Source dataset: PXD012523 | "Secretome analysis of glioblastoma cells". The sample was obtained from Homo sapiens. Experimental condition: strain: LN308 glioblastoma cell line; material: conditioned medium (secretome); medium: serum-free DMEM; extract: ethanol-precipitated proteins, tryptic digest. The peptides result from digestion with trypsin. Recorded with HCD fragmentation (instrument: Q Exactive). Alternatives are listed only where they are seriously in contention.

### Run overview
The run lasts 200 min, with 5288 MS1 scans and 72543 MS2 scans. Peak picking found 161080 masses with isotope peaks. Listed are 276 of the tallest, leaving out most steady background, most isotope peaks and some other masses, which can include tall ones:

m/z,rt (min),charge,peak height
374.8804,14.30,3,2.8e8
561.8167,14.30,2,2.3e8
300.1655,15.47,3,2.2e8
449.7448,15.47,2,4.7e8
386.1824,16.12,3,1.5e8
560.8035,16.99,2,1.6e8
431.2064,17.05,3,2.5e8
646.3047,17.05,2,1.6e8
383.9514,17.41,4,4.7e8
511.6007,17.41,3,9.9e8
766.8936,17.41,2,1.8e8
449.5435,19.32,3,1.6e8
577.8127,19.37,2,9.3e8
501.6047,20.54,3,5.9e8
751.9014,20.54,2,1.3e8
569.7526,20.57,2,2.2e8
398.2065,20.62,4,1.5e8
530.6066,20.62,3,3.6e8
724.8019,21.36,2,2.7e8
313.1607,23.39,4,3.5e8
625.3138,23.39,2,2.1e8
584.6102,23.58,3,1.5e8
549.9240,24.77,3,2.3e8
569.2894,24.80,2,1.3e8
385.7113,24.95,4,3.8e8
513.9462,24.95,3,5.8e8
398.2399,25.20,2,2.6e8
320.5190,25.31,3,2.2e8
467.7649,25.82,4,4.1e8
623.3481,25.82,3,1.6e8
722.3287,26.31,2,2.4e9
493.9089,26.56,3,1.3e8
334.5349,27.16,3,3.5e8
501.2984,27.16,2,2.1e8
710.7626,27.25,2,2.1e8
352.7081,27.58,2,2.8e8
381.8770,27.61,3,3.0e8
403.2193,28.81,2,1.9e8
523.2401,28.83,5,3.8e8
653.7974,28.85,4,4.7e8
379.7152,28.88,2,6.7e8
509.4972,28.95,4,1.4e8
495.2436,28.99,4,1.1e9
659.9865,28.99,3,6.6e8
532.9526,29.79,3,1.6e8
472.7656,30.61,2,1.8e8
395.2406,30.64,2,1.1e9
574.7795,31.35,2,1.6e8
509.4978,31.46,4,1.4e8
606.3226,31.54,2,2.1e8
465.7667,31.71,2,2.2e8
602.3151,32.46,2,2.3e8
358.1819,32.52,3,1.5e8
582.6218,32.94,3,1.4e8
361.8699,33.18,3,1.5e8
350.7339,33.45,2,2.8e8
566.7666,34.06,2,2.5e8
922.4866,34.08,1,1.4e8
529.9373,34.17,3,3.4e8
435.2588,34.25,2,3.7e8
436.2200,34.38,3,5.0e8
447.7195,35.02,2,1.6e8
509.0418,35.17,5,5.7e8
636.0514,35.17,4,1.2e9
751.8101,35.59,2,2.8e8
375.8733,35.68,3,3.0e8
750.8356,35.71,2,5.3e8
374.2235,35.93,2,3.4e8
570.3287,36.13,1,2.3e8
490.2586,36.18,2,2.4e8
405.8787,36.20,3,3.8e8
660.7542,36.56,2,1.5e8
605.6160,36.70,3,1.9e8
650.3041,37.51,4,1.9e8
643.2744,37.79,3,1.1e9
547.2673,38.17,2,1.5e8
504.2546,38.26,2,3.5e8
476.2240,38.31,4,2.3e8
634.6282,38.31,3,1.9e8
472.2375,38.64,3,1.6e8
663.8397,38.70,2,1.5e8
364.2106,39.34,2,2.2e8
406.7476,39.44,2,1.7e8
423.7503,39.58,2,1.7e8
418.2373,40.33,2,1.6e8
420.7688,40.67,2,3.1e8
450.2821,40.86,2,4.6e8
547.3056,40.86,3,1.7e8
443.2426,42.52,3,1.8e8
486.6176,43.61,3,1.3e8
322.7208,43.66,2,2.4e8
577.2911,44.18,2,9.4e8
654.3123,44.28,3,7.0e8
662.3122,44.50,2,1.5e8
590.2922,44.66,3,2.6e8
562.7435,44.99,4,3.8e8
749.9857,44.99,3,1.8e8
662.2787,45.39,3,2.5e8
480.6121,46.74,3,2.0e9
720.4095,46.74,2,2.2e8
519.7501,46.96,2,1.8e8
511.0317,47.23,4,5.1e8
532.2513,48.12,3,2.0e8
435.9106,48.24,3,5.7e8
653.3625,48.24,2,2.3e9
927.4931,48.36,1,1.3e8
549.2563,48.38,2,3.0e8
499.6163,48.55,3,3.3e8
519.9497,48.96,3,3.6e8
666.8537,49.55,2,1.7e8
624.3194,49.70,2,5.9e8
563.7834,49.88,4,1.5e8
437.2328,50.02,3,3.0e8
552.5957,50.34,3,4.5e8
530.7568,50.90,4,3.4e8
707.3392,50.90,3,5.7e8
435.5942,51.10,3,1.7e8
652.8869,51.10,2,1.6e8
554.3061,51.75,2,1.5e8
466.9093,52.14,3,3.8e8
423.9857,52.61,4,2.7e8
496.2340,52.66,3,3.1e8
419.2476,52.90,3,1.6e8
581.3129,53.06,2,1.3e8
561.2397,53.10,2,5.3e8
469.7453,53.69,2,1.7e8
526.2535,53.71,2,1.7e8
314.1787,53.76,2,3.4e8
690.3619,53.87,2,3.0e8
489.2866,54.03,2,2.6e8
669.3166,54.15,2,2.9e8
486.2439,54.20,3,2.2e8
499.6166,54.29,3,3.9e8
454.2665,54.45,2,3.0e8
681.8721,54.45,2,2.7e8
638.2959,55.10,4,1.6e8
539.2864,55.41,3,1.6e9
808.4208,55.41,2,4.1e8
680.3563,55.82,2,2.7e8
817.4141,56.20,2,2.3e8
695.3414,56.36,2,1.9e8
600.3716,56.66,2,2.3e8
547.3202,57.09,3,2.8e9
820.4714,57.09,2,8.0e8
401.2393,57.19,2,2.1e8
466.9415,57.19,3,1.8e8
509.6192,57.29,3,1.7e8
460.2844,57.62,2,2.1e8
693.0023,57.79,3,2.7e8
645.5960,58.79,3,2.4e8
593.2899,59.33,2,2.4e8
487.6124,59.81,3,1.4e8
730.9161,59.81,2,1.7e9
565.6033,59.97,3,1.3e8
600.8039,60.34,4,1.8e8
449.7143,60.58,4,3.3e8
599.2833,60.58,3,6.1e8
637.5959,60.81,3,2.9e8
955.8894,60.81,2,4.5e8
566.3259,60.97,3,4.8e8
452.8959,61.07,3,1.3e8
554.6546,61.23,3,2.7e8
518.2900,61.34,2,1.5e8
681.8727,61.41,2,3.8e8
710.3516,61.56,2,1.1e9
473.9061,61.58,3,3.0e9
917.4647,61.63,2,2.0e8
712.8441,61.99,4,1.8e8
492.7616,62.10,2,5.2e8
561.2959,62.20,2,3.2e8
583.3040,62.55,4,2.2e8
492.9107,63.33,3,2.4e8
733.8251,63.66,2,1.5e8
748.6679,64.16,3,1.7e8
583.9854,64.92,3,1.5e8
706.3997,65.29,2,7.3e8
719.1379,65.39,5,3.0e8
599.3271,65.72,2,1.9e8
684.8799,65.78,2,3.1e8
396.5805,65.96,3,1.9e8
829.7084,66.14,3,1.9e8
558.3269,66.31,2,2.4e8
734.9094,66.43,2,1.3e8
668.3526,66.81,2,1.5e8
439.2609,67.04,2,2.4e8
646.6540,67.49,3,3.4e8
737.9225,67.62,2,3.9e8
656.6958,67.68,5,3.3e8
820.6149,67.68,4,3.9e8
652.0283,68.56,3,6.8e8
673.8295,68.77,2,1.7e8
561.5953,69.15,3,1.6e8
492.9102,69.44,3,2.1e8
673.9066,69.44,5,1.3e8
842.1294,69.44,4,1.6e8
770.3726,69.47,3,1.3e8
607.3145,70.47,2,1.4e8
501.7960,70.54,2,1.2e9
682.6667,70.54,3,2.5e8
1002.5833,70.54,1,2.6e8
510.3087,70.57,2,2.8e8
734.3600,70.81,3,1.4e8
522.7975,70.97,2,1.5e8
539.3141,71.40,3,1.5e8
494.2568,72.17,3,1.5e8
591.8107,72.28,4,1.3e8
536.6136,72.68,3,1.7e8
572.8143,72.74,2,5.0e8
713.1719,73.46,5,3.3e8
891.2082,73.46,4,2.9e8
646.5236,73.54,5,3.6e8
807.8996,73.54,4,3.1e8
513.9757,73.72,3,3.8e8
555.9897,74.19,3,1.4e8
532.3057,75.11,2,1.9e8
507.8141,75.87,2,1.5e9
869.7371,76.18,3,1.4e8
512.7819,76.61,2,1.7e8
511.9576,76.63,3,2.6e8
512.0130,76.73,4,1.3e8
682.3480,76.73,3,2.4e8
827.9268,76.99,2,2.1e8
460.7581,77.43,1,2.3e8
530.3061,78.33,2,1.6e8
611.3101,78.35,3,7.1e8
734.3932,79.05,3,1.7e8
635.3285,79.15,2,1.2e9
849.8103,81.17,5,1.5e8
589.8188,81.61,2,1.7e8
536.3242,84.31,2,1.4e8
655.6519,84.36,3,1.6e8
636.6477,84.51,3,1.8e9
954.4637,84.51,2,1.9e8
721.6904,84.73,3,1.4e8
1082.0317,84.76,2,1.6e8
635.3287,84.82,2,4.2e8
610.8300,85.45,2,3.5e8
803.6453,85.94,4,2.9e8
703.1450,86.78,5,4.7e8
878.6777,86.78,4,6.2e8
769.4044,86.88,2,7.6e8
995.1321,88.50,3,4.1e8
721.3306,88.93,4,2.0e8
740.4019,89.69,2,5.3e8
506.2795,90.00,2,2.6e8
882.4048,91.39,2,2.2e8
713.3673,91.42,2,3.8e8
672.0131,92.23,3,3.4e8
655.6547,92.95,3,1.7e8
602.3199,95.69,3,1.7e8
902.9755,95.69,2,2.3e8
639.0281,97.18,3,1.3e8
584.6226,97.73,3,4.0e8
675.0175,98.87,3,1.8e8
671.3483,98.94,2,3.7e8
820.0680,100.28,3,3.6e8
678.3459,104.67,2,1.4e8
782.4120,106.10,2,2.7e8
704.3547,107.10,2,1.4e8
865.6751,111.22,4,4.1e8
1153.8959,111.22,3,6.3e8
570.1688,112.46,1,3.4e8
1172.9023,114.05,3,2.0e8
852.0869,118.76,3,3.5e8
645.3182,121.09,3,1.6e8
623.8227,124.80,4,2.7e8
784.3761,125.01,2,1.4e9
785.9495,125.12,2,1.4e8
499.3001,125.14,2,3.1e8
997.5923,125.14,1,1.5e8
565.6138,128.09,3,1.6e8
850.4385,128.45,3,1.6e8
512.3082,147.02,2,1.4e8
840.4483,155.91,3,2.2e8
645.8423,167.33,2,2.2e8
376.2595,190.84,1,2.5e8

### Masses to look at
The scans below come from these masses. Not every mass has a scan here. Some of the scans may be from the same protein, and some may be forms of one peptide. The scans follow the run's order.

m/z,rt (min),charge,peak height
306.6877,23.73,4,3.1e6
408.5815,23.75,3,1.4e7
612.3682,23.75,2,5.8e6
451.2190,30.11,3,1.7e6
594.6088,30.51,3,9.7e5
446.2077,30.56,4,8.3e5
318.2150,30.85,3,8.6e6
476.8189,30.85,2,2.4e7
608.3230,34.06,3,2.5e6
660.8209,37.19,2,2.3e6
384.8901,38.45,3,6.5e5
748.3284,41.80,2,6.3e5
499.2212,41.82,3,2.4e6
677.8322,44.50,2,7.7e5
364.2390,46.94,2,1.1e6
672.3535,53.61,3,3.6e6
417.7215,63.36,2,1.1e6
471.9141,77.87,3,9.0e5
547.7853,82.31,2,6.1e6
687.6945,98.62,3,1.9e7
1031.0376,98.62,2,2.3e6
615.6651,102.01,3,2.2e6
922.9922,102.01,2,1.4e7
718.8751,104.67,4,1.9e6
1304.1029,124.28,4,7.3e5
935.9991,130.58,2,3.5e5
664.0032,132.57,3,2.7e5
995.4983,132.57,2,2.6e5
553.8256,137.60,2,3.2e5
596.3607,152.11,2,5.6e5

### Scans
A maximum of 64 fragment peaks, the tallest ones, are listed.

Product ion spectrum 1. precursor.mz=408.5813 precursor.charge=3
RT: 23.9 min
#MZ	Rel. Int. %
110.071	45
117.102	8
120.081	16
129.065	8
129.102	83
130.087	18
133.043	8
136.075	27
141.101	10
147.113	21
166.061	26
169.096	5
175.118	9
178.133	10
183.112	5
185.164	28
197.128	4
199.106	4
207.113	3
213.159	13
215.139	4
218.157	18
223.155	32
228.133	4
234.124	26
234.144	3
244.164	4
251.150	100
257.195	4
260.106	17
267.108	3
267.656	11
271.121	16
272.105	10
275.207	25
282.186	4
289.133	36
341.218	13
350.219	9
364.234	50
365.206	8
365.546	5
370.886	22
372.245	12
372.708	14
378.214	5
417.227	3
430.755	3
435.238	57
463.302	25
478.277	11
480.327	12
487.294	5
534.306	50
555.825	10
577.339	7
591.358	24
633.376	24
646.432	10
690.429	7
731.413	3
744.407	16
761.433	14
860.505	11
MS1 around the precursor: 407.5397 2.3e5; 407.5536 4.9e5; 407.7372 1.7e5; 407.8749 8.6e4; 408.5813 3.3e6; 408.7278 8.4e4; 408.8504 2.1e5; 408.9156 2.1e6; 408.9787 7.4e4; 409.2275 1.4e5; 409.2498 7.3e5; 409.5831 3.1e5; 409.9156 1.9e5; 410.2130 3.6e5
Matches:
1. LHIVQVVC(cam)KK (firm)
Fragment annotation: 147.113 [y1], 275.207 [y2], 435.238 [y3], 534.306 [y4], 267.656 [y4++], 633.376 [y5], 761.433 [y6], 860.505 [y7], 430.755 [y7++], 487.294 [y8++], 555.825 [y9++], 370.886 [y9+++], 251.150 [b2], 364.234 [b3], 463.302 [b4], 591.358 [b5], 690.429 [b6], 129.102 [y1-H2O], 130.087 [y1-NH3], 257.195 [y2-H2O], 417.227 [y3-H2O], 744.407 [y6-NH3], 372.708 [y6-NH3++], 223.155 [a2], 185.164 [internal IV-CO], 213.159 [internal IV], 228.133 [internal VQ], 260.106 [internal VC(cam)], 289.133 [internal C(cam)K], 341.218 [internal IVQ], 350.219 [internal HIV], 478.277 [internal HIVQ], 110.071 [imm(H)], 133.043 [imm(C(cam))]

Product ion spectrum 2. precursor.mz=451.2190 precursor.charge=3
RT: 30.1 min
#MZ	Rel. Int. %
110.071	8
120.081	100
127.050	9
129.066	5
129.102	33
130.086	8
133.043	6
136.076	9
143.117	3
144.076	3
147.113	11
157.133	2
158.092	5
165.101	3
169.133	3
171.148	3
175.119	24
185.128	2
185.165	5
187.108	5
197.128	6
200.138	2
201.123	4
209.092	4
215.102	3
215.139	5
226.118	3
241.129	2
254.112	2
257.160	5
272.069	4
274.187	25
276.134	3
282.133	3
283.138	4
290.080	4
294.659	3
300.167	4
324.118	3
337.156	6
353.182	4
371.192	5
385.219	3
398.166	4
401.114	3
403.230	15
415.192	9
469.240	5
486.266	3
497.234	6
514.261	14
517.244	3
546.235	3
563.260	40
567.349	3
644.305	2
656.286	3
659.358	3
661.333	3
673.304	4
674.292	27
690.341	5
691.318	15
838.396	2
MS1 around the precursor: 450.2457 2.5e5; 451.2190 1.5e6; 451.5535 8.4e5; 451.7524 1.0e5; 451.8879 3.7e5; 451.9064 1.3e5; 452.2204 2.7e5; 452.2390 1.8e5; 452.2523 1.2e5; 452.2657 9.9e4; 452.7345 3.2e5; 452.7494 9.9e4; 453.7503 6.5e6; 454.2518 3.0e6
Matches:
1. (cam)-NKDVFQC(cam)EVR (fair)
Fragment annotation: 175.119 [y1], 274.187 [y2], 403.230 [y3], 563.260 [y4], 282.133 [y4++], 691.318 [y5], 300.167 [b2], 415.192 [b3], 514.261 [b4], 661.333 [b5], 158.092 [y1-NH3], 257.160 [y2-NH3], 385.219 [y3-H2O], 546.235 [y4-NH3], 673.304 [y5-H2O], 674.292 [y5-NH3], 337.156 [y5-H2O++], 283.138 [b2-NH3], 398.166 [b3-NH3], 497.234 [b4-NH3], 644.305 [b5-NH3], 144.076 [a1], 486.266 [a4], 187.108 [internal DV-CO], 215.102 [internal DV], 272.069 [internal C(cam)E-H2O], 276.134 [internal FQ], 290.080 [internal C(cam)E], 120.081 [imm(F)], 133.043 [imm(C(cam))]

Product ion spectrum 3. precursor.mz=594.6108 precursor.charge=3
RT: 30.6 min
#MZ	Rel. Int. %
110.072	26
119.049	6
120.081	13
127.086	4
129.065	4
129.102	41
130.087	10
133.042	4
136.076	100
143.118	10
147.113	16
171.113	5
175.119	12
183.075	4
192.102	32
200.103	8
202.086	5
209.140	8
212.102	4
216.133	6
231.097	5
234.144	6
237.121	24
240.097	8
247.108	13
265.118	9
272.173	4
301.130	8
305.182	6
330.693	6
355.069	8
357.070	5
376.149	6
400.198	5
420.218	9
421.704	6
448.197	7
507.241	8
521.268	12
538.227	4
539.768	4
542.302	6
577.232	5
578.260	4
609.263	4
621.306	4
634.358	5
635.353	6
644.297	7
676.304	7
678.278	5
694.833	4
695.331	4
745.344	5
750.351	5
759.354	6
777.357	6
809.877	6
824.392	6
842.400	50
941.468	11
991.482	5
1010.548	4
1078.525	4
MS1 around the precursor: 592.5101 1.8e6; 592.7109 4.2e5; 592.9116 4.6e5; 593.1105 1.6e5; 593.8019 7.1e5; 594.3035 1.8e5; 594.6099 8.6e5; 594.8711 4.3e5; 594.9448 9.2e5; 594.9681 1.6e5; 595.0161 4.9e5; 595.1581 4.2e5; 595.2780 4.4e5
Matches:
1. YTEFYHVPTHSDASK (firm)
Fragment annotation: 147.113 [y1], 234.144 [y2], 305.182 [y3], 507.241 [y5], 644.297 [y6], 745.344 [y7], 842.400 [y8], 421.704 [y8++], 941.468 [y9], 1078.525 [y10], 539.768 [y10++], 694.833 [y12++], 759.354 [y13++], 809.877 [y14++], 265.118 [b2], 129.102 [y1-H2O], 130.087 [y1-NH3], 216.133 [y2-H2O], 824.392 [y8-H2O], 750.351 [y13-H2O++], 247.108 [b2-H2O], 376.149 [b3-H2O], 237.121 [a2], 231.097 [internal TE], 301.130 [internal YH], 400.198 [internal YHV], 448.197 [internal FYH], 538.227 [internal PTHSD], 609.263 [internal PTHSDA], 110.072 [imm(H)], 120.081 [imm(F)], 136.076 [imm(Y)], 695.331 [y12++ isotope]

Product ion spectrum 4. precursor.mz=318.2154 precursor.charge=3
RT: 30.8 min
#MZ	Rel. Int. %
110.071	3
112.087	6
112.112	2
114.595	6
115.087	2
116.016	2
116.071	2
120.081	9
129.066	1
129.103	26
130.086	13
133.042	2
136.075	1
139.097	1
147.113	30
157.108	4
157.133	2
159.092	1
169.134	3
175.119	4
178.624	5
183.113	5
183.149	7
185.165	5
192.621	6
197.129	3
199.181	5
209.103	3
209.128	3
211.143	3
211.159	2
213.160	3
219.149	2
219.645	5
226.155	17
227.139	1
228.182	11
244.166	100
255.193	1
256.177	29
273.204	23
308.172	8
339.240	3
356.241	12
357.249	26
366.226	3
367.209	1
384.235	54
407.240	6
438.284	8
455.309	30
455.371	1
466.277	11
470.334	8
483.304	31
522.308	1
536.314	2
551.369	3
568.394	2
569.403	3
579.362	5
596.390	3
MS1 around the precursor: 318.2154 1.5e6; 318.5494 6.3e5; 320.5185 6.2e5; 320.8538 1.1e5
Matches:
1. RVQVILPK (firm)
Fragment annotation: 147.113 [y1], 244.166 [y2], 357.249 [y3], 470.334 [y4], 569.403 [y5], 256.177 [b2], 384.235 [b3], 192.621 [b3++], 483.304 [b4], 596.390 [b5], 129.103 [y1-H2O], 130.086 [y1-NH3], 226.155 [y2-H2O], 227.139 [y2-NH3], 339.240 [y3-H2O], 120.081 [b2-NH3++], 366.226 [b3-H2O], 367.209 [b3-NH3], 466.277 [b4-NH3], 579.362 [b5-NH3], 228.182 [a2], 356.241 [a3], 455.309 [a4], 568.394 [a5], 183.149 [internal LP-CO], 185.165 [internal VI-CO], 211.143 [internal LP], 213.160 [internal VI], 112.087 [imm(R-NH3)]

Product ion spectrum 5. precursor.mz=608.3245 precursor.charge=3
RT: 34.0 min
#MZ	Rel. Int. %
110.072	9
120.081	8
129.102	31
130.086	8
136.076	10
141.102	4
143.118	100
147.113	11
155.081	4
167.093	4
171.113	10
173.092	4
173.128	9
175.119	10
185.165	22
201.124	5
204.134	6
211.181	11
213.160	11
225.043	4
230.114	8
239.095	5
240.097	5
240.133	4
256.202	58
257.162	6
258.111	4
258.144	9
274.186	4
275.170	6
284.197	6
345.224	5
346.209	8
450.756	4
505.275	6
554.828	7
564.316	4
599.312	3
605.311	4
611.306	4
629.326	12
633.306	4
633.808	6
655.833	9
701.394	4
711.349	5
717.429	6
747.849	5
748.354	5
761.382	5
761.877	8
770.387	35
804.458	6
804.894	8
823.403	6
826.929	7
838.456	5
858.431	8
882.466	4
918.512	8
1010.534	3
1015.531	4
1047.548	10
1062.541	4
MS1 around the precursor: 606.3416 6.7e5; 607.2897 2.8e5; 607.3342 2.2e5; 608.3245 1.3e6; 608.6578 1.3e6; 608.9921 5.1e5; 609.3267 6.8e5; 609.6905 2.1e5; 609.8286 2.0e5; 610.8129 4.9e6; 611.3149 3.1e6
Matches:
1. (cam)-LITQTFSHHNQLAQK (good)
Fragment annotation: 147.113 [y1], 275.170 [y2], 346.209 [y3], 701.394 [y6], 838.456 [y7], 1062.541 [y9], 605.311 [y10++], 655.833 [y11++], 770.387 [y13++], 826.929 [y14++], 171.113 [b1], 284.197 [b2], 129.102 [y1-H2O], 130.086 [y1-NH3], 257.162 [y2-H2O], 258.144 [y2-NH3], 711.349 [y12-NH3++], 761.382 [y13-H2O++], 761.877 [y13-NH3++], 143.118 [a1], 256.202 [a2], 230.114 [internal TQ], 110.072 [imm(H)], 120.081 [imm(F)]

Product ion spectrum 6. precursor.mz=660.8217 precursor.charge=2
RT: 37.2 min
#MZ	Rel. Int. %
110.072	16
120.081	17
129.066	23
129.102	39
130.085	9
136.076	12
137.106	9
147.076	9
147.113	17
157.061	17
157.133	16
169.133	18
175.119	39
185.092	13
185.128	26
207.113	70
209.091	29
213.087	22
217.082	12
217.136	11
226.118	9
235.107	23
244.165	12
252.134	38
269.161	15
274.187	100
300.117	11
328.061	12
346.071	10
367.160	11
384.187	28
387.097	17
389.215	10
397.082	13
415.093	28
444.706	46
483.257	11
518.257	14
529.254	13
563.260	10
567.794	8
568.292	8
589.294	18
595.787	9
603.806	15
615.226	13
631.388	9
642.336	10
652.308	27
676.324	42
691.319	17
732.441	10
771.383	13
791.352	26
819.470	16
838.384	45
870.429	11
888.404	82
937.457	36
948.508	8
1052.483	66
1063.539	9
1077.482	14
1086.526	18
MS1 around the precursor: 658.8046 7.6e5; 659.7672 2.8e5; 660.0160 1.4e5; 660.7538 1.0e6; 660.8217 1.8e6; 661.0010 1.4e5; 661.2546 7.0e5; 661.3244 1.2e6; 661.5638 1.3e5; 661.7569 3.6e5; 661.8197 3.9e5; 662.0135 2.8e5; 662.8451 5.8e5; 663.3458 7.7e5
Matches:
1. (+26)-NKDVFQC(cam)EVR (fair)
Fragment annotation: 175.119 [y1], 274.187 [y2], 563.260 [y4], 691.319 [y5], 838.384 [y6], 937.457 [y7], 1052.483 [y8], 269.161 [b2], 384.187 [b3], 483.257 [b4], 252.134 [b2-NH3], 367.160 [b3-NH3], 652.308 [precursor-NH3++], 120.081 [imm(F)]

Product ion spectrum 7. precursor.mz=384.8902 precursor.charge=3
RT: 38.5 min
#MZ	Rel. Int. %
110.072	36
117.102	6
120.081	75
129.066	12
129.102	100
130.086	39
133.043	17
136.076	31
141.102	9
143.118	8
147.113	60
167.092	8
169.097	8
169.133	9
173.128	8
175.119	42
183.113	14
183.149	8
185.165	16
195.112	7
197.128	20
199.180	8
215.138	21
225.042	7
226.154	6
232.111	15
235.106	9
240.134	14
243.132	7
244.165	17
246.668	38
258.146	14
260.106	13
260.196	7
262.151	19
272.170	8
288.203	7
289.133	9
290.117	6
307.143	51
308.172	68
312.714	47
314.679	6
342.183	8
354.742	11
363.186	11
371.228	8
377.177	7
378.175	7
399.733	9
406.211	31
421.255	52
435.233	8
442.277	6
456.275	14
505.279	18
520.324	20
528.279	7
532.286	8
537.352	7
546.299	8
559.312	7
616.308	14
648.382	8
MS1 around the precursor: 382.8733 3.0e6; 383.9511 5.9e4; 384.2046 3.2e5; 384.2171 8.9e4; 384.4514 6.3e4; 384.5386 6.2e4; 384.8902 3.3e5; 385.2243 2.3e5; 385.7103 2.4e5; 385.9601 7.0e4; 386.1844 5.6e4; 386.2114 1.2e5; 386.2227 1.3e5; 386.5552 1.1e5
Matches:
1. (cam)-LHIVQVVC(cam)K (tentative)
2. LH(cam)IVQVVC(cam)K (speculative)
Too few site-determining ions to place the modification firmly.
Fragment annotation under the best match: 147.113 [y1], 307.143 [y2], 406.211 [y3], 505.279 [y4], 308.172 [b2], 421.255 [b3], 520.324 [b4], 648.382 [b5], 129.102 [y1-H2O], 130.086 [y1-NH3], 289.133 [y2-H2O], 290.117 [y2-NH3], 616.308 [y5-NH3], 143.118 [a1], 110.072 [imm(H)], 133.043 [imm(C(cam))]

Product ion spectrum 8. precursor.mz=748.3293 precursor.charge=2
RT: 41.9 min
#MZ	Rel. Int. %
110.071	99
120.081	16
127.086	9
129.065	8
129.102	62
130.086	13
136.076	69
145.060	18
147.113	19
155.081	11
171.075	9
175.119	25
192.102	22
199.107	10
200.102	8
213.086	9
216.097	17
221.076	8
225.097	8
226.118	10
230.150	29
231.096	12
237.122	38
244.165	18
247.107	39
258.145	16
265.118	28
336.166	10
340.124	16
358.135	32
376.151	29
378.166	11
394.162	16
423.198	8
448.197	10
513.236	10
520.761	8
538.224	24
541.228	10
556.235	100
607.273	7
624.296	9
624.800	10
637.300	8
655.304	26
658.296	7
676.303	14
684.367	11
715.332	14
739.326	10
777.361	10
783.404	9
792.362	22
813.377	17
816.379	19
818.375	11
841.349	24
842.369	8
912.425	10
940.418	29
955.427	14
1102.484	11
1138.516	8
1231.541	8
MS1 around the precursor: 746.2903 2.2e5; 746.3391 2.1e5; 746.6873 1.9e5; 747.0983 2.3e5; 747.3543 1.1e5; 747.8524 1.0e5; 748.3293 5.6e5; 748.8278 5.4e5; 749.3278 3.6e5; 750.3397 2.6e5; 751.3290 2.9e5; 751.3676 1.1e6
Compared with scan 3, the neutral mass is about 286.17 Da lighter. The peaks in common include scan 3's b2. Shifted by that mass: that scan's y5 to 221.076 (y2 here), y6 to 358.135 (y3 here), y8 to 556.235 (y5 here), y9 to 655.304 (y6 here), y10 to 792.362 (y7 here).
Matches:
1. YTEFYHVPTHSD (firm)
Fragment annotation: 221.076 [y2], 358.135 [y3], 556.235 [y5], 655.304 [y6], 792.362 [y7], 955.427 [y8], 1102.484 [y9], 1231.541 [y10], 265.118 [b2], 394.162 [b3], 541.228 [b4], 841.349 [b6], 940.418 [b7], 1138.516 [b9], 340.124 [y3-H2O], 538.224 [y5-H2O], 607.273 [y10-H2O++], 247.107 [b2-H2O], 376.151 [b3-H2O], 237.122 [a2], 513.236 [a4], 912.425 [a7], 739.326 [precursor-H2O++], 199.107 [internal PT], 213.086 [internal TE-H2O], 225.097 [internal HS], 231.096 [internal TE], 336.166 [internal PTH], 378.166 [internal TEF], 423.198 [internal PTHS], 448.197 [internal FYH], 110.071 [imm(H)], 120.081 [imm(F)], 136.076 [imm(Y)]

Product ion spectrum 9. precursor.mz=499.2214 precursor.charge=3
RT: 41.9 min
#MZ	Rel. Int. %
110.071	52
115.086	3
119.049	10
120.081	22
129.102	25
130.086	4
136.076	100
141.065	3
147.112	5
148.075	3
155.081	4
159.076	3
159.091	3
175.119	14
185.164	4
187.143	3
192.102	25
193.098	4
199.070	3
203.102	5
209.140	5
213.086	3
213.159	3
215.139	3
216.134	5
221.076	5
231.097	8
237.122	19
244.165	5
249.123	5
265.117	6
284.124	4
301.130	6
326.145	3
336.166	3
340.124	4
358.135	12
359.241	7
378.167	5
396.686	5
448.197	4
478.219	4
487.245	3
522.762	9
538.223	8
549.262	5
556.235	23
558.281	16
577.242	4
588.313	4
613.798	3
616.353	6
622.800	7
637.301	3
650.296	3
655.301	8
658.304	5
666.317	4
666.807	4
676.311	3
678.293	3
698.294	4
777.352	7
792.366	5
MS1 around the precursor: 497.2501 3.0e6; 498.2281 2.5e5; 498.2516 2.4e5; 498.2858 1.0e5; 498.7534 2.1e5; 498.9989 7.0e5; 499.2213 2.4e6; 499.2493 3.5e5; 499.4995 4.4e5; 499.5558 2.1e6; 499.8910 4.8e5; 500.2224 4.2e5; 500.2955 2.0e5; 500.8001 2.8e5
The same neutral mass as scan 8, in a different charge state and at about the same time. The peaks in common include that scan's b2, y2, y3, y5, y6 and y7.
Matches:
1. YTEFYHVPTHSD (firm)
Fragment annotation: 221.076 [y2], 358.135 [y3], 556.235 [y5], 655.301 [y6], 792.366 [y7], 396.686 [y7++], 478.219 [y8++], 666.807 [y11++], 265.117 [b2], 340.124 [y3-H2O], 538.223 [y5-H2O], 637.301 [y6-H2O], 237.122 [a2], 203.102 [internal TE-CO], 213.086 [internal TE-H2O], 231.097 [internal TE], 301.130 [internal YH], 326.145 [internal THS], 336.166 [internal PTH], 378.167 [internal TEF], 448.197 [internal FYH], 577.242 [internal EFYH], 110.071 [imm(H)], 120.081 [imm(F)], 136.076 [imm(Y)]

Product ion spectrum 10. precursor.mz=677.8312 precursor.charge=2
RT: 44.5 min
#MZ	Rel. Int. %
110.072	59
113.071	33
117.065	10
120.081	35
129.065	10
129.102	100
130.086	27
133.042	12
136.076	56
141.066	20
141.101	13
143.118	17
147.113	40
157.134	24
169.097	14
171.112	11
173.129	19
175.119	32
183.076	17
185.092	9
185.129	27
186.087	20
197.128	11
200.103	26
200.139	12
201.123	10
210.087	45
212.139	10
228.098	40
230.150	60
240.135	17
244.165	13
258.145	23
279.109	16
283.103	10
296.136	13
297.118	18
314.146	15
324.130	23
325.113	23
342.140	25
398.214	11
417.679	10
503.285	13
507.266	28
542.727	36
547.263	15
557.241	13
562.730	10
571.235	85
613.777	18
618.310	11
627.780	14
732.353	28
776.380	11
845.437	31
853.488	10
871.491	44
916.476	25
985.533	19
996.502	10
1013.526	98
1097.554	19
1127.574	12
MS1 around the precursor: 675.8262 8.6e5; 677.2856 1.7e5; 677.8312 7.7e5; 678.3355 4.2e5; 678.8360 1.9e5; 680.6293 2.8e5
Matches:
1. (+26)-NSNPALNDNLEK (good)
Fragment annotation: 147.113 [y1], 503.285 [y4], 618.310 [y5], 732.353 [y6], 845.437 [y7], 916.476 [y8], 1013.526 [y9], 507.266 [y9++], 1127.574 [y10], 141.066 [b1], 228.098 [b2], 342.140 [b3], 129.102 [y1-H2O], 130.086 [y1-NH3], 258.145 [y2-H2O], 996.502 [y9-NH3], 210.087 [b2-H2O], 324.130 [b3-H2O], 325.113 [b3-NH3], 113.071 [a1], 200.103 [a2], 314.146 [a3]

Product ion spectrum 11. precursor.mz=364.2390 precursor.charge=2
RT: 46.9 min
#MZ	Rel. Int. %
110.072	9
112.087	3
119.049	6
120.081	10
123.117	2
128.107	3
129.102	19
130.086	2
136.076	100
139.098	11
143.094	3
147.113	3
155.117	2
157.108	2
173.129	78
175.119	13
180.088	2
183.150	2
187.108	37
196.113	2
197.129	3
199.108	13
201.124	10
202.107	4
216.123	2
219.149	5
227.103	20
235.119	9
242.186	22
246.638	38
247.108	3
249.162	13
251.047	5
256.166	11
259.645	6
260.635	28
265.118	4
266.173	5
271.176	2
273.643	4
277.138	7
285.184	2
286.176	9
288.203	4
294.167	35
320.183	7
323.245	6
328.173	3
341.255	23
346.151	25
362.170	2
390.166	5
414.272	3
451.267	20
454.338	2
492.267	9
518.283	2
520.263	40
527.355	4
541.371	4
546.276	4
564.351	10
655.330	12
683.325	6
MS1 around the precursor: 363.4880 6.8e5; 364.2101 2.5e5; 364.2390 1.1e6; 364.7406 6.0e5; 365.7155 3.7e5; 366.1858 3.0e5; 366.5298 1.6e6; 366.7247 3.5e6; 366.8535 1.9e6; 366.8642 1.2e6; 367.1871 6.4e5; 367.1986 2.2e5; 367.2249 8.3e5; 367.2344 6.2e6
Matches:
1. SLLKVPA (good)
Fragment annotation: 187.108 [y2], 286.176 [y3], 414.272 [y4], 527.355 [y5], 201.124 [b2], 541.371 [b5], 173.129 [a2]

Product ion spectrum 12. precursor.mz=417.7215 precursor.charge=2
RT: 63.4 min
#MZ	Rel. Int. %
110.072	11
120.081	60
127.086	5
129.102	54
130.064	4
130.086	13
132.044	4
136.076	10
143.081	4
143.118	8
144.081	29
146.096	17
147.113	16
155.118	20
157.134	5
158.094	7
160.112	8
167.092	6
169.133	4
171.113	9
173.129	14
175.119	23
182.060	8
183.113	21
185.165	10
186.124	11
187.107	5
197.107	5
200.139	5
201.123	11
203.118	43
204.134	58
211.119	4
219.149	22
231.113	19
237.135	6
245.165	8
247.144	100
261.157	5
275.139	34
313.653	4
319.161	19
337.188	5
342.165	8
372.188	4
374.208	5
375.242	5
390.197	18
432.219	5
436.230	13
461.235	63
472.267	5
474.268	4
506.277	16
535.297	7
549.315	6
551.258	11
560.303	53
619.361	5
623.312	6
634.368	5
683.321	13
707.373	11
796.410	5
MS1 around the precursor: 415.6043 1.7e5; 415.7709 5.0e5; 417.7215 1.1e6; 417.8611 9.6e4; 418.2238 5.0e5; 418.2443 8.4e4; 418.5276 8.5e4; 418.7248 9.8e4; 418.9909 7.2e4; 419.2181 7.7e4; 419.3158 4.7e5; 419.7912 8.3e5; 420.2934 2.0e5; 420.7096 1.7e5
Matches:
1. (+26)-TFVAADGK (good)
Fragment annotation: 147.113 [y1], 204.134 [y2], 319.161 [y3], 390.197 [y4], 461.235 [y5], 560.303 [y6], 707.373 [y7], 275.139 [b2], 374.208 [b3], 129.102 [y1-H2O], 130.086 [y1-NH3], 186.124 [y2-H2O], 187.107 [y2-NH3], 372.188 [y4-H2O], 247.144 [a2], 143.081 [internal AA], 143.118 [internal VA-CO], 171.113 [internal VA], 120.081 [imm(F)]

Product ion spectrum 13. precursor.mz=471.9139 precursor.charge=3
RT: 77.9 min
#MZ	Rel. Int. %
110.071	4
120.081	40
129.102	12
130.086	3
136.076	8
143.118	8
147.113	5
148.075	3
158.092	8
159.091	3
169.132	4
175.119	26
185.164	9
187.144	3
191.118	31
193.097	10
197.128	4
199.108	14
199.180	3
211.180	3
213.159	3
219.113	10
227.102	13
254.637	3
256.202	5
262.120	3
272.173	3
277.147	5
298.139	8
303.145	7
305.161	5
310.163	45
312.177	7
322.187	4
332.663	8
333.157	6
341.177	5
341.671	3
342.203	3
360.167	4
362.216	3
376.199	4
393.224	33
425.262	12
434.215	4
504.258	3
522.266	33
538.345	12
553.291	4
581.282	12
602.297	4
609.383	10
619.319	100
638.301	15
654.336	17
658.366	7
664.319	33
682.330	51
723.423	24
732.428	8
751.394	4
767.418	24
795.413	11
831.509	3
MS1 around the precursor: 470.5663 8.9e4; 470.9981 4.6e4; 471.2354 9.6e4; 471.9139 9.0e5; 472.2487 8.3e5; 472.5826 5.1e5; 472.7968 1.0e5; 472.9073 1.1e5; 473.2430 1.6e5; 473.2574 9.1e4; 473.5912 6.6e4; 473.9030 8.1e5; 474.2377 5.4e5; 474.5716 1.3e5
Matches:
1. (cam)-YRGFTIPEAFR (fair)
Fragment annotation: 175.119 [y1], 322.187 [y2], 393.224 [y3], 522.266 [y4], 619.319 [y5], 310.163 [y5++], 434.215 [b3], 581.282 [b4], 682.330 [b5], 341.671 [b5++], 795.413 [b6], 158.092 [y1-NH3], 305.161 [y2-NH3], 376.199 [y3-NH3], 504.258 [y4-H2O], 602.297 [y5-NH3], 360.167 [b2-NH3], 664.319 [b5-H2O], 332.663 [b5-H2O++], 333.157 [b5-NH3++], 193.097 [a1], 553.291 [a4], 654.336 [a5], 767.418 [a6], 191.118 [internal AF-CO], 199.108 [internal PE-CO], 219.113 [internal AF], 227.102 [internal PE], 298.139 [internal PEA], 120.081 [imm(F)], 136.076 [imm(Y)]

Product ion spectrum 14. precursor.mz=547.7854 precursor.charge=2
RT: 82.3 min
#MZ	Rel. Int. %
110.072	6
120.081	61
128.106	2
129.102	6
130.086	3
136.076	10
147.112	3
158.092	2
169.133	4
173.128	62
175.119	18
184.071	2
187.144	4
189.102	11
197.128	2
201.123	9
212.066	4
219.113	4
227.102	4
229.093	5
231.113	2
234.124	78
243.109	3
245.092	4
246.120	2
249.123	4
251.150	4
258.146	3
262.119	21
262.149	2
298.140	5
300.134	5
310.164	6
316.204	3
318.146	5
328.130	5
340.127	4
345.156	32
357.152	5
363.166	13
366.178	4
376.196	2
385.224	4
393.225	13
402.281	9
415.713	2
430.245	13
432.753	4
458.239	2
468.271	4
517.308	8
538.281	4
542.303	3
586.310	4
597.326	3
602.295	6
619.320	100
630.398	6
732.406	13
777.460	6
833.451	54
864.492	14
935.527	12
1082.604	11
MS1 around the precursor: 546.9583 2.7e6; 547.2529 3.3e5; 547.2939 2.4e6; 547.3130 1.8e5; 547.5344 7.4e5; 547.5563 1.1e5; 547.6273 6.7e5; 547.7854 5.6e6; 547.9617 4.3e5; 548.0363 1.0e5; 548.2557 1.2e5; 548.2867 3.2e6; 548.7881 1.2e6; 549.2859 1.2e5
Matches:
1. (cam)-GFTIPEAFR (fair)
Fragment annotation: 175.119 [y1], 393.225 [y3], 619.320 [y5], 310.164 [y5++], 732.406 [y6], 833.451 [y7], 262.119 [b2], 363.166 [b3], 158.092 [y1-NH3], 376.196 [y3-NH3], 602.295 [y5-NH3], 345.156 [b3-H2O], 458.239 [b4-H2O], 234.124 [a2], 219.113 [internal AF], 227.102 [internal PE], 231.113 [internal FT-H2O], 249.123 [internal FT], 298.140 [internal PEA], 120.081 [imm(F)]

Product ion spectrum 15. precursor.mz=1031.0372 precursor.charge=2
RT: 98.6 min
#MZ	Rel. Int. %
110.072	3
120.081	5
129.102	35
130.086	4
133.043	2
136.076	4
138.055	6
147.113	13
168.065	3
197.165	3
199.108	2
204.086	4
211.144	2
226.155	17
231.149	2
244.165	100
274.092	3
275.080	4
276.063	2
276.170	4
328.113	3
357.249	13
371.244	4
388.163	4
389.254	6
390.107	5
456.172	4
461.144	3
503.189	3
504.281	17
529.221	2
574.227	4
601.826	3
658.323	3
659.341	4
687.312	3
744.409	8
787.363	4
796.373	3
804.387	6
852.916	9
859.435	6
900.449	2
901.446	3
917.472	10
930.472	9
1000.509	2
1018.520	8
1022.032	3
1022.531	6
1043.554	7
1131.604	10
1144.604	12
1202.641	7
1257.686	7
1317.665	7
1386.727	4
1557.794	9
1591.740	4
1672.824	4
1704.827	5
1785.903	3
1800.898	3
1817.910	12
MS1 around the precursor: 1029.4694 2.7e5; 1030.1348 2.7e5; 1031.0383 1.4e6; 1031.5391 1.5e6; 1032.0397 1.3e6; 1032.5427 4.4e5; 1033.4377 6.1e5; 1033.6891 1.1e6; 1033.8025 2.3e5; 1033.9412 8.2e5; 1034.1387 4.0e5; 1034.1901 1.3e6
Matches:
1. KFLDGNELTLADC(cam)NLLPK (firm)
Fragment annotation: 147.113 [y1], 244.165 [y2], 357.249 [y3], 744.409 [y6], 859.435 [y7], 930.472 [y8], 1043.554 [y9], 1144.604 [y10], 1257.686 [y11], 1386.727 [y12], 1557.794 [y14], 1672.824 [y15], 1785.903 [y16], 276.170 [b2], 389.254 [b3], 504.281 [b4], 804.387 [b7], 917.472 [b8], 1018.520 [b9], 1131.604 [b10], 1202.641 [b11], 601.826 [b11++], 1317.665 [b12], 659.341 [b12++], 1591.740 [b14], 796.373 [b14++], 1704.827 [b15], 852.916 [b15++], 1817.910 [b16], 129.102 [y1-H2O], 130.086 [y1-NH3], 226.155 [y2-H2O], 371.244 [b3-H2O], 658.323 [b6-NH3], 787.363 [b7-NH3], 900.449 [b8-NH3], 1000.509 [b9-H2O], 1022.032 [precursor-H2O++], 1022.531 [precursor-NH3++], 211.144 [internal LP], 275.080 [internal C(cam)N], 276.063 [internal DC(cam)], 388.163 [internal C(cam)NL], 390.107 [internal DC(cam)N], 461.144 [internal ADC(cam)N], 503.189 [internal DC(cam)NL], 120.081 [imm(F)], 133.043 [imm(C(cam))]

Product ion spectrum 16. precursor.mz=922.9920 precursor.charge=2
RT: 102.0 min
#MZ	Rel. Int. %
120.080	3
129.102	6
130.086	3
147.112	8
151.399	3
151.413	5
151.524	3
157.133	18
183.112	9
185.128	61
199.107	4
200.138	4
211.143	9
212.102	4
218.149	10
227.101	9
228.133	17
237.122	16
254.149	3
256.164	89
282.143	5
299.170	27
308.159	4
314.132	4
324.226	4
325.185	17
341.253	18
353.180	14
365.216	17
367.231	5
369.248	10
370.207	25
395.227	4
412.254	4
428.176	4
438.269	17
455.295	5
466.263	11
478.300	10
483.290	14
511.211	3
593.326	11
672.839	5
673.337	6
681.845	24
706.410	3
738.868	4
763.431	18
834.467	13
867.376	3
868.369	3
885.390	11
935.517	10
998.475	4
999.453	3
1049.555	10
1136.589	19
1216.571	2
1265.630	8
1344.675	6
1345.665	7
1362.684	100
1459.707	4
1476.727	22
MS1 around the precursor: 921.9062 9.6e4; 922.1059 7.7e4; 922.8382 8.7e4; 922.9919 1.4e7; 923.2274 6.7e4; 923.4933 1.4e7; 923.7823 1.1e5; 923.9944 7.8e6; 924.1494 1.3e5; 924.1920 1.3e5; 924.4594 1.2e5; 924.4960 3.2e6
Matches:
1. LAALNPESNTAGLDIFAK (firm)
Fragment annotation: 147.112 [y1], 218.149 [y2], 365.216 [y3], 478.300 [y4], 593.326 [y5], 706.410 [y6], 763.431 [y7], 834.467 [y8], 935.517 [y9], 1049.555 [y10], 1136.589 [y11], 1265.630 [y12], 1362.684 [y13], 681.845 [y13++], 1476.727 [y14], 738.868 [y14++], 185.128 [b2], 256.164 [b3], 369.248 [b4], 483.290 [b5], 129.102 [y1-H2O], 130.086 [y1-NH3], 200.138 [y2-H2O], 1344.675 [y13-H2O], 1345.665 [y13-NH3], 672.839 [y13-H2O++], 673.337 [y13-NH3++], 1459.707 [y14-NH3], 466.263 [b5-NH3], 157.133 [a2], 341.253 [a4], 455.295 [a5], 199.107 [internal PE-CO], 212.102 [internal NP], 227.101 [internal PE], 228.133 [internal LN], 299.170 [internal ALN], 314.132 [internal PES], 325.185 [internal LNP], 370.207 [internal AALN], 428.176 [internal NPES], 120.080 [imm(F)]

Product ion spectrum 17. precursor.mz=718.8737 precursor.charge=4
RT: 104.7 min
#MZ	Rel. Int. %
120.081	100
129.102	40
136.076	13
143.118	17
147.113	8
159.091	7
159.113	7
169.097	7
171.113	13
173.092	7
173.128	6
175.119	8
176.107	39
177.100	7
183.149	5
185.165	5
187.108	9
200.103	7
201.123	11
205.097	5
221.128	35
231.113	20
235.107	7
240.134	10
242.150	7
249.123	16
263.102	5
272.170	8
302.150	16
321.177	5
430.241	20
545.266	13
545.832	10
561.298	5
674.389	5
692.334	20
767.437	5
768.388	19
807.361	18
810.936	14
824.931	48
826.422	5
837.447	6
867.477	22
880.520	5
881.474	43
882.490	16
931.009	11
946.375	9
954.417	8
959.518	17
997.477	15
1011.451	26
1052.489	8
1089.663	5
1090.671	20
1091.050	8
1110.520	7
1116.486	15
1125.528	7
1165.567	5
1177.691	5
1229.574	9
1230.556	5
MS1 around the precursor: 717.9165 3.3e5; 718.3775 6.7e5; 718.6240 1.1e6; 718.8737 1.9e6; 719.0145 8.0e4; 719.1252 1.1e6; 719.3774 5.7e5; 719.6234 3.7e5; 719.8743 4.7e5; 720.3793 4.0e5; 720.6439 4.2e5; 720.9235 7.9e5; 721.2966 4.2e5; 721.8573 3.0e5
Matches:
1. YTQSNGRRPFGISALIVGFDFDGTPR at M+1 (good)
Fragment annotation: 175.119 [y1], 272.170 [y2], 430.241 [y4], 545.266 [y5], 692.334 [y6], 1011.451 [y9], 1110.520 [y10], 768.388 [b14++], 824.931 [b15++], 881.474 [b16++], 931.009 [b17++], 959.518 [b18++], 143.118 [internal GI-CO], 171.113 [internal GI], 173.128 [internal IS-CO], 177.100 [internal FG-CO], 201.123 [internal IS], 205.097 [internal FG], 235.107 [internal FD-CO], 263.102 [internal FD], 302.150 [internal PFG], 120.081 [imm(F)], 136.076 [imm(Y)]

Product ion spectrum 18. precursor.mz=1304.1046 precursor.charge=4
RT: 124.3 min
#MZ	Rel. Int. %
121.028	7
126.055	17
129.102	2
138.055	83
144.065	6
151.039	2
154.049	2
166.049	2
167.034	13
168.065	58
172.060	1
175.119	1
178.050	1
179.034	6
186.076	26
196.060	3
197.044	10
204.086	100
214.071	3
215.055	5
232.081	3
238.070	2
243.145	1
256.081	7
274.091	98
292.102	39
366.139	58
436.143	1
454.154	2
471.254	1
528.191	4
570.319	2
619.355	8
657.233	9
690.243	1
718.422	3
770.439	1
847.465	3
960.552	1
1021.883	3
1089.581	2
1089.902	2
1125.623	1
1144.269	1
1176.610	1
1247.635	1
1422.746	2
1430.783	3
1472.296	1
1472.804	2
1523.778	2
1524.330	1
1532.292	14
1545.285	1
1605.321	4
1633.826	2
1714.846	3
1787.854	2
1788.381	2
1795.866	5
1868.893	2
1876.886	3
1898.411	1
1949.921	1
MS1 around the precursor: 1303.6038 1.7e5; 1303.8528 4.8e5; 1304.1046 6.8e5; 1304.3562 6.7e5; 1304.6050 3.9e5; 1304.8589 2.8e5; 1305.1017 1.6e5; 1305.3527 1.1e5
Matches:
1. NKDIVTVANAVFVKNASEIEVPFVTR with an N-glycan of about 2353 Da, composition not settled (good)
Fragment annotation: 175.119 [y1], 619.355 [y5], 718.422 [y6], 847.465 [y7], 960.552 [y8], 1089.581 [y9], 1176.610 [y10], 243.145 [b2], 471.254 [b4], 570.319 [b5], 770.439 [b7], 1125.623 [b11], 138.055 [ox HexNAc fragment], 144.065 [ox HexNAc fragment], 168.065 [ox HexNAc-2H2O], 186.076 [ox HexNAc-H2O], 204.086 [ox HexNAc], 366.139 [ox HexHexNAc], 528.191 [ox Hex2HexNAc], 1021.883 [Y1+++], 1430.783 [Y0++]

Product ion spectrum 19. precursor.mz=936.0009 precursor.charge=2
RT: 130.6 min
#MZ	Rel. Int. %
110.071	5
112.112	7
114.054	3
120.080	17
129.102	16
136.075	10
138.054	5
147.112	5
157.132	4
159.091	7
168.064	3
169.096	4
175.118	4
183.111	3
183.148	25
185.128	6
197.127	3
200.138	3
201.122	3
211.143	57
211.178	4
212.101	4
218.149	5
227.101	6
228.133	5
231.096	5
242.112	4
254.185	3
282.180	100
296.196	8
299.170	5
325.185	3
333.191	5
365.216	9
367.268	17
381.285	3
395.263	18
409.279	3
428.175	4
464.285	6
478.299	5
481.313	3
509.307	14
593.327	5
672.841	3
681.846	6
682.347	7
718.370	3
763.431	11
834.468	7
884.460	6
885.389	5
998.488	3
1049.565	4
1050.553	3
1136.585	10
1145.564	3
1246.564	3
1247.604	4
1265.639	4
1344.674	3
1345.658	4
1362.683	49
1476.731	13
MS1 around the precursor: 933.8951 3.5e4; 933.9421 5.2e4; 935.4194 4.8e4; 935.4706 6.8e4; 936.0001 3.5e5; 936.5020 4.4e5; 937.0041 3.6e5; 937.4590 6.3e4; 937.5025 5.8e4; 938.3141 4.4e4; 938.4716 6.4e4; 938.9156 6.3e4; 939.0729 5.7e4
Against scan 16, this peptide measures about 26.02 Da heavier. Shared peaks include that scan's y7, y8, y10, y11, y12, y13, y13++ and y14. Moved by the same mass: scan 16's b2 to 211.143, b3 to 282.180, b4 to 395.263, b5 to 509.307.
Matches:
1. (+26)-LAALNPESNTAGLDIFAK (good)
Fragment annotation: 147.112 [y1], 218.149 [y2], 365.216 [y3], 478.299 [y4], 593.327 [y5], 763.431 [y7], 834.468 [y8], 1049.565 [y10], 1136.585 [y11], 1265.639 [y12], 1362.683 [y13], 681.846 [y13++], 1476.731 [y14], 211.143 [b2], 282.180 [b3], 395.263 [b4], 509.307 [b5], 129.102 [y1-H2O], 200.138 [y2-H2O], 201.122 [y2-NH3], 1344.674 [y13-H2O], 1345.658 [y13-NH3], 672.841 [y13-H2O++], 718.370 [b7-NH3], 112.112 [a1], 183.148 [a2], 254.185 [a3], 367.268 [a4], 481.313 [a5], 157.132 [internal AL-CO], 185.128 [internal AL], 212.101 [internal NP], 227.101 [internal PE], 228.133 [internal LN], 299.170 [internal ALN], 325.185 [internal LNP], 428.175 [internal NPES], 120.080 [imm(F)], 682.347 [y13++ isotope]

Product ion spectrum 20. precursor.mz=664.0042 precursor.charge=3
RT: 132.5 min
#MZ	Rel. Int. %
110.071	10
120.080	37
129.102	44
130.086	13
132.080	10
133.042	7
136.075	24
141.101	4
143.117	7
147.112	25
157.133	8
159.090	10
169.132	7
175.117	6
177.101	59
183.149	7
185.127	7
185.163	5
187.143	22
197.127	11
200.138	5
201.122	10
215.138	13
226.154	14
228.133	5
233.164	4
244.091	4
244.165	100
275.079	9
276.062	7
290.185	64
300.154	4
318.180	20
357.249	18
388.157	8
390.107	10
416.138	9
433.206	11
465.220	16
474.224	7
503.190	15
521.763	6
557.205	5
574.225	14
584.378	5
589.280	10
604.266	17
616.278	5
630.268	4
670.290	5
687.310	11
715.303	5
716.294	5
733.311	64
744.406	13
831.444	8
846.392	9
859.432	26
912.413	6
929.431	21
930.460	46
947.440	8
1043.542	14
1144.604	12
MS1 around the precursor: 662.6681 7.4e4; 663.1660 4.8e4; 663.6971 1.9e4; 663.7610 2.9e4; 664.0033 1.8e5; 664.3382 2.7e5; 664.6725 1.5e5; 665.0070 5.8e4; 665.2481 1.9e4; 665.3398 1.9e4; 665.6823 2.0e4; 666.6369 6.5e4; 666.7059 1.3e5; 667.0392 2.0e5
Compared with scan 15, the neutral mass is about 71.07 Da lighter. Recurring here: scan 15's y1, y2, y3, y6, y7, y8, y9 and y10. Moved by the same mass: scan 15's b3 to 318.180 (b2 here), b4 to 433.206 (b3 here), b7 to 733.311 (b6 here), b8 to 846.392 (b7 here), b9 to 947.440 (b8 here).
Matches:
1. (cam)-FLDGNELTLADC(cam)NLLPK (tentative)
Fragment annotation: 147.112 [y1], 244.165 [y2], 357.249 [y3], 584.378 [y5], 744.406 [y6], 859.432 [y7], 930.460 [y8], 1043.542 [y9], 1144.604 [y10], 318.180 [b2], 433.206 [b3], 604.266 [b5], 733.311 [b6], 846.392 [b7], 947.440 [b8], 129.102 [y1-H2O], 130.086 [y1-NH3], 226.154 [y2-H2O], 715.303 [b6-H2O], 716.294 [b6-NH3], 929.431 [b8-H2O], 177.101 [a1], 290.185 [a2], 157.133 [internal LA-CO], 185.127 [internal LA], 187.143 [internal LT-CO], 197.127 [internal LT-H2O], 200.138 [internal NL-CO], 215.138 [internal LT], 228.133 [internal NL], 244.091 [internal NE], 275.079 [internal C(cam)N], 276.062 [internal DC(cam)], 300.154 [internal LAD], 390.107 [internal DC(cam)N], 416.138 [internal DGNE], 503.190 [internal DC(cam)NL], 120.080 [imm(F)], 133.042 [imm(C(cam))]

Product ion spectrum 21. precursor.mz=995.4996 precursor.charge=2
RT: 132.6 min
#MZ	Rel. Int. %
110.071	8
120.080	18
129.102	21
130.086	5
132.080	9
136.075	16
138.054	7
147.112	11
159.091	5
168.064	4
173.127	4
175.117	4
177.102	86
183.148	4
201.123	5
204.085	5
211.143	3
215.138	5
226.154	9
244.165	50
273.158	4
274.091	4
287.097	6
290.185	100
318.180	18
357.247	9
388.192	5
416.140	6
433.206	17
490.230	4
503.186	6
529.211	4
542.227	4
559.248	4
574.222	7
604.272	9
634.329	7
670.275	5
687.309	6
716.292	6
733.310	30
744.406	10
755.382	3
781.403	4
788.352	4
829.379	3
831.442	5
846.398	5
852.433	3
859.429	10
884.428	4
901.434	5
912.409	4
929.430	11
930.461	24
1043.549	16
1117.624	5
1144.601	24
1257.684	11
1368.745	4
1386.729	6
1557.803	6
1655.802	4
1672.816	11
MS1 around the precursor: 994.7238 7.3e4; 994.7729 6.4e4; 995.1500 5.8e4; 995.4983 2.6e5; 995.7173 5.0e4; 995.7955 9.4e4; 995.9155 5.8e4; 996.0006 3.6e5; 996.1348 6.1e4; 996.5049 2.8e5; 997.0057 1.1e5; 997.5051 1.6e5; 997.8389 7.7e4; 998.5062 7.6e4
Compared with scan 15, the neutral mass is about 71.08 Da lighter. The peaks in common include scan 15's y7, y8, y9, y10, y11, y12, y14 and y15. Shifted by that mass: that scan's b3 to 318.180 (b2 here), b4 to 433.206 (b3 here), b7 to 733.310 (b6 here), b8 to 846.398 (b7 here).
Matches:
1. (cam)-FLDGNELTLADC(cam)NLLPK (fair)
Fragment annotation: 147.112 [y1], 244.165 [y2], 357.247 [y3], 744.406 [y6], 859.429 [y7], 930.461 [y8], 1043.549 [y9], 1144.601 [y10], 1257.684 [y11], 1386.729 [y12], 1557.803 [y14], 1672.816 [y15], 318.180 [b2], 433.206 [b3], 490.230 [b4], 604.272 [b5], 733.310 [b6], 846.398 [b7], 129.102 [y1-H2O], 130.086 [y1-NH3], 226.154 [y2-H2O], 1655.802 [y15-NH3], 716.292 [b6-NH3], 829.379 [b7-NH3], 929.430 [b8-H2O], 177.102 [a1], 290.185 [a2], 183.148 [internal LP-CO], 211.143 [internal LP], 215.138 [internal LT], 287.097 [internal DGN], 416.140 [internal DGNE], 120.080 [imm(F)]

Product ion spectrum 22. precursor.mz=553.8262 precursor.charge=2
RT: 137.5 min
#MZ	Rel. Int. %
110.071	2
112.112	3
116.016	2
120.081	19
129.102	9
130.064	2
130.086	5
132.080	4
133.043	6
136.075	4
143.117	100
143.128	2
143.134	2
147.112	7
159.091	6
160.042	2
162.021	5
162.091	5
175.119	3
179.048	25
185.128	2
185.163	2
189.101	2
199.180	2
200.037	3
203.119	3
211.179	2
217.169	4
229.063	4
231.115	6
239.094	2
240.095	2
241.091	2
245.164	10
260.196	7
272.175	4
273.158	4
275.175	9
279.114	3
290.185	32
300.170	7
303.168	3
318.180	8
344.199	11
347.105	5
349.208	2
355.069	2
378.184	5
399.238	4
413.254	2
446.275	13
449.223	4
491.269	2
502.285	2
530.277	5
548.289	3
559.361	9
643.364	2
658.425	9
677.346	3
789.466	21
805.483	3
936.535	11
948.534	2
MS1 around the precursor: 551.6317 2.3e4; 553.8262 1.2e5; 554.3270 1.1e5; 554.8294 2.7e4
Matches:
1. (cam)-LFMVLWLK (fair)
Fragment annotation: 147.112 [y1], 260.196 [y2], 446.275 [y3], 559.361 [y4], 658.425 [y5], 789.466 [y6], 936.535 [y7], 318.180 [b2], 449.223 [b3], 548.289 [b4], 129.102 [y1-H2O], 130.086 [y1-NH3], 300.170 [b2-H2O], 530.277 [b4-H2O], 643.364 [b5-H2O], 143.117 [a1], 290.185 [a2], 203.119 [internal MV-CO], 231.115 [internal MV], 279.114 [internal FM], 344.199 [internal MVL], 378.184 [internal FMV], 399.238 [internal VLW], 413.254 [internal LWL], 491.269 [internal FMVL], 120.081 [imm(F)], 159.091 [imm(W)]

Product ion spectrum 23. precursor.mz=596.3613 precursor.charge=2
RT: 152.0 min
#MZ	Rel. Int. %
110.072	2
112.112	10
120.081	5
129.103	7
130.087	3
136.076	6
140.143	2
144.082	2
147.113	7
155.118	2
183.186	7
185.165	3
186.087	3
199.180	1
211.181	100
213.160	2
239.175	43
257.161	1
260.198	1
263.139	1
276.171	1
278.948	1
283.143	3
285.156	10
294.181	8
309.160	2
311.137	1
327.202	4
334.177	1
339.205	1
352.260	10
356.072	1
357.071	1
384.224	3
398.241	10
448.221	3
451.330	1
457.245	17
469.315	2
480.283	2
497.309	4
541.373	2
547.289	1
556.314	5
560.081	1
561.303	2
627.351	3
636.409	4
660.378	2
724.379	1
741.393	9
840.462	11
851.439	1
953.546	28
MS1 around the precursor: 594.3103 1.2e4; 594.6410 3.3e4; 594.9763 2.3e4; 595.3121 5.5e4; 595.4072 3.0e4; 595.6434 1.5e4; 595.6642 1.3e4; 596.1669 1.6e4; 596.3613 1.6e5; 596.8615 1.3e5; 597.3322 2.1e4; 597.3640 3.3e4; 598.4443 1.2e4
Matches:
1. (+26)-LVLVNAVYFK (good)
Fragment annotation: 147.113 [y1], 294.181 [y2], 457.245 [y3], 556.314 [y4], 627.351 [y5], 741.393 [y6], 840.462 [y7], 953.546 [y8], 239.175 [b2], 352.260 [b3], 451.330 [b4], 636.409 [b6], 129.103 [y1-H2O], 130.087 [y1-NH3], 276.171 [y2-H2O], 112.112 [a1], 211.181 [a2], 185.165 [internal VL-CO], 186.087 [internal NA], 213.160 [internal VL], 263.139 [internal VY], 283.143 [internal YF-CO], 285.156 [internal VNA], 311.137 [internal YF], 327.202 [internal LVN], 334.177 [internal AVY], 384.224 [internal VNAV], 398.241 [internal LVNA], 448.221 [internal NAVY], 120.081 [imm(F)], 136.076 [imm(Y)]

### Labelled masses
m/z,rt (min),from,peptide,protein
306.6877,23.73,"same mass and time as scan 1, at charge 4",LHIVQVVC(cam)KK,CLIC1
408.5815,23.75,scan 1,LHIVQVVC(cam)KK,CLIC1
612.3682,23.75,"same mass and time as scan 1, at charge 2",LHIVQVVC(cam)KK,CLIC1
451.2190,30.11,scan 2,(cam)-NKDVFQC(cam)EVR (uncertain),"SERPINE2, if the peptide is right"
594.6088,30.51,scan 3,YTEFYHVPTHSDASK,PDLIM5
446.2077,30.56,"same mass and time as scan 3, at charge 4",YTEFYHVPTHSDASK,PDLIM5
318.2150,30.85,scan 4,RVQVILPK,SERPINE2
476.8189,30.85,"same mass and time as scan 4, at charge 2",RVQVILPK,SERPINE2
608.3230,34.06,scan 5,(cam)-LITQTFSHHNQLAQK,NUDC
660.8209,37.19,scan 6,(+26)-NKDVFQC(cam)EVR (uncertain),"SERPINE2, if the peptide is right"
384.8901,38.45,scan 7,(cam)-LHIVQVVC(cam)K (uncertain),"CLIC1, if the peptide is right"
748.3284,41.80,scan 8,YTEFYHVPTHSD,PDLIM5
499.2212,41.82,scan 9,YTEFYHVPTHSD,PDLIM5
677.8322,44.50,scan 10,(+26)-NSNPALNDNLEK,CLIC1
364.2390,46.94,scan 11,SLLKVPA,RBBP9
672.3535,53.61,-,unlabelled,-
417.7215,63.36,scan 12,(+26)-TFVAADGK,SERPINE2
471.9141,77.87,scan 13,(cam)-YRGFTIPEAFR (uncertain),"CLIC1, if the peptide is right"
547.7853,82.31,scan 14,(cam)-GFTIPEAFR (uncertain),"CLIC1, if the peptide is right"
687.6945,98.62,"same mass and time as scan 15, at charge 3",KFLDGNELTLADC(cam)NLLPK,CLIC1
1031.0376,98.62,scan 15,KFLDGNELTLADC(cam)NLLPK,CLIC1
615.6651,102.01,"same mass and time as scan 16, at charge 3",LAALNPESNTAGLDIFAK,CLIC1
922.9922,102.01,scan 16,LAALNPESNTAGLDIFAK,CLIC1
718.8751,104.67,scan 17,YTQSNGRRPFGISALIVGFDFDGTPR at M+1,-
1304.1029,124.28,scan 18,"NKDIVTVANAVFVKNASEIEVPFVTR, glycosylated (about 2353 Da of glycan, composition uncertain)",SERPINE2
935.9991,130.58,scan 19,(+26)-LAALNPESNTAGLDIFAK,CLIC1
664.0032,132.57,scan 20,(cam)-FLDGNELTLADC(cam)NLLPK (uncertain),"CLIC1, if the peptide is right"
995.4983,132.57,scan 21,(cam)-FLDGNELTLADC(cam)NLLPK (uncertain),"CLIC1, if the peptide is right"
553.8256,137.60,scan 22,(cam)-LFMVLWLK (uncertain),"CLIC1, if the peptide is right"
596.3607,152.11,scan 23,(+26)-LVLVNAVYFK,SERPINE2 (or a close relative)

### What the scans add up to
- Scans 1, 10, 15, 16 and 19: 4 peptides of Chloride intracellular channel protein 1 (CLIC1, O00299). These scans cover residues 96-113, 120-131 and 166-193 of its 241 residues. Scans 7, 13, 14, 20, 21 and 22 may belong here too.
- Scans 3, 8 and 9: 2 peptides of PDZ and LIM domain protein 5 (PDLIM5, Q96HC4). These scans cover residues 247-261 of its 596 residues.
- Scans 4, 12, 18 and 23: 4 peptides of Glia-derived nexin (SERPINE2, P07093). These scans cover residues 104-129, 181-190, 206-213 and 288-295 of its 398 residues. 1 of the peptides could also come from a close relative. Scans 2 and 6 may belong here too.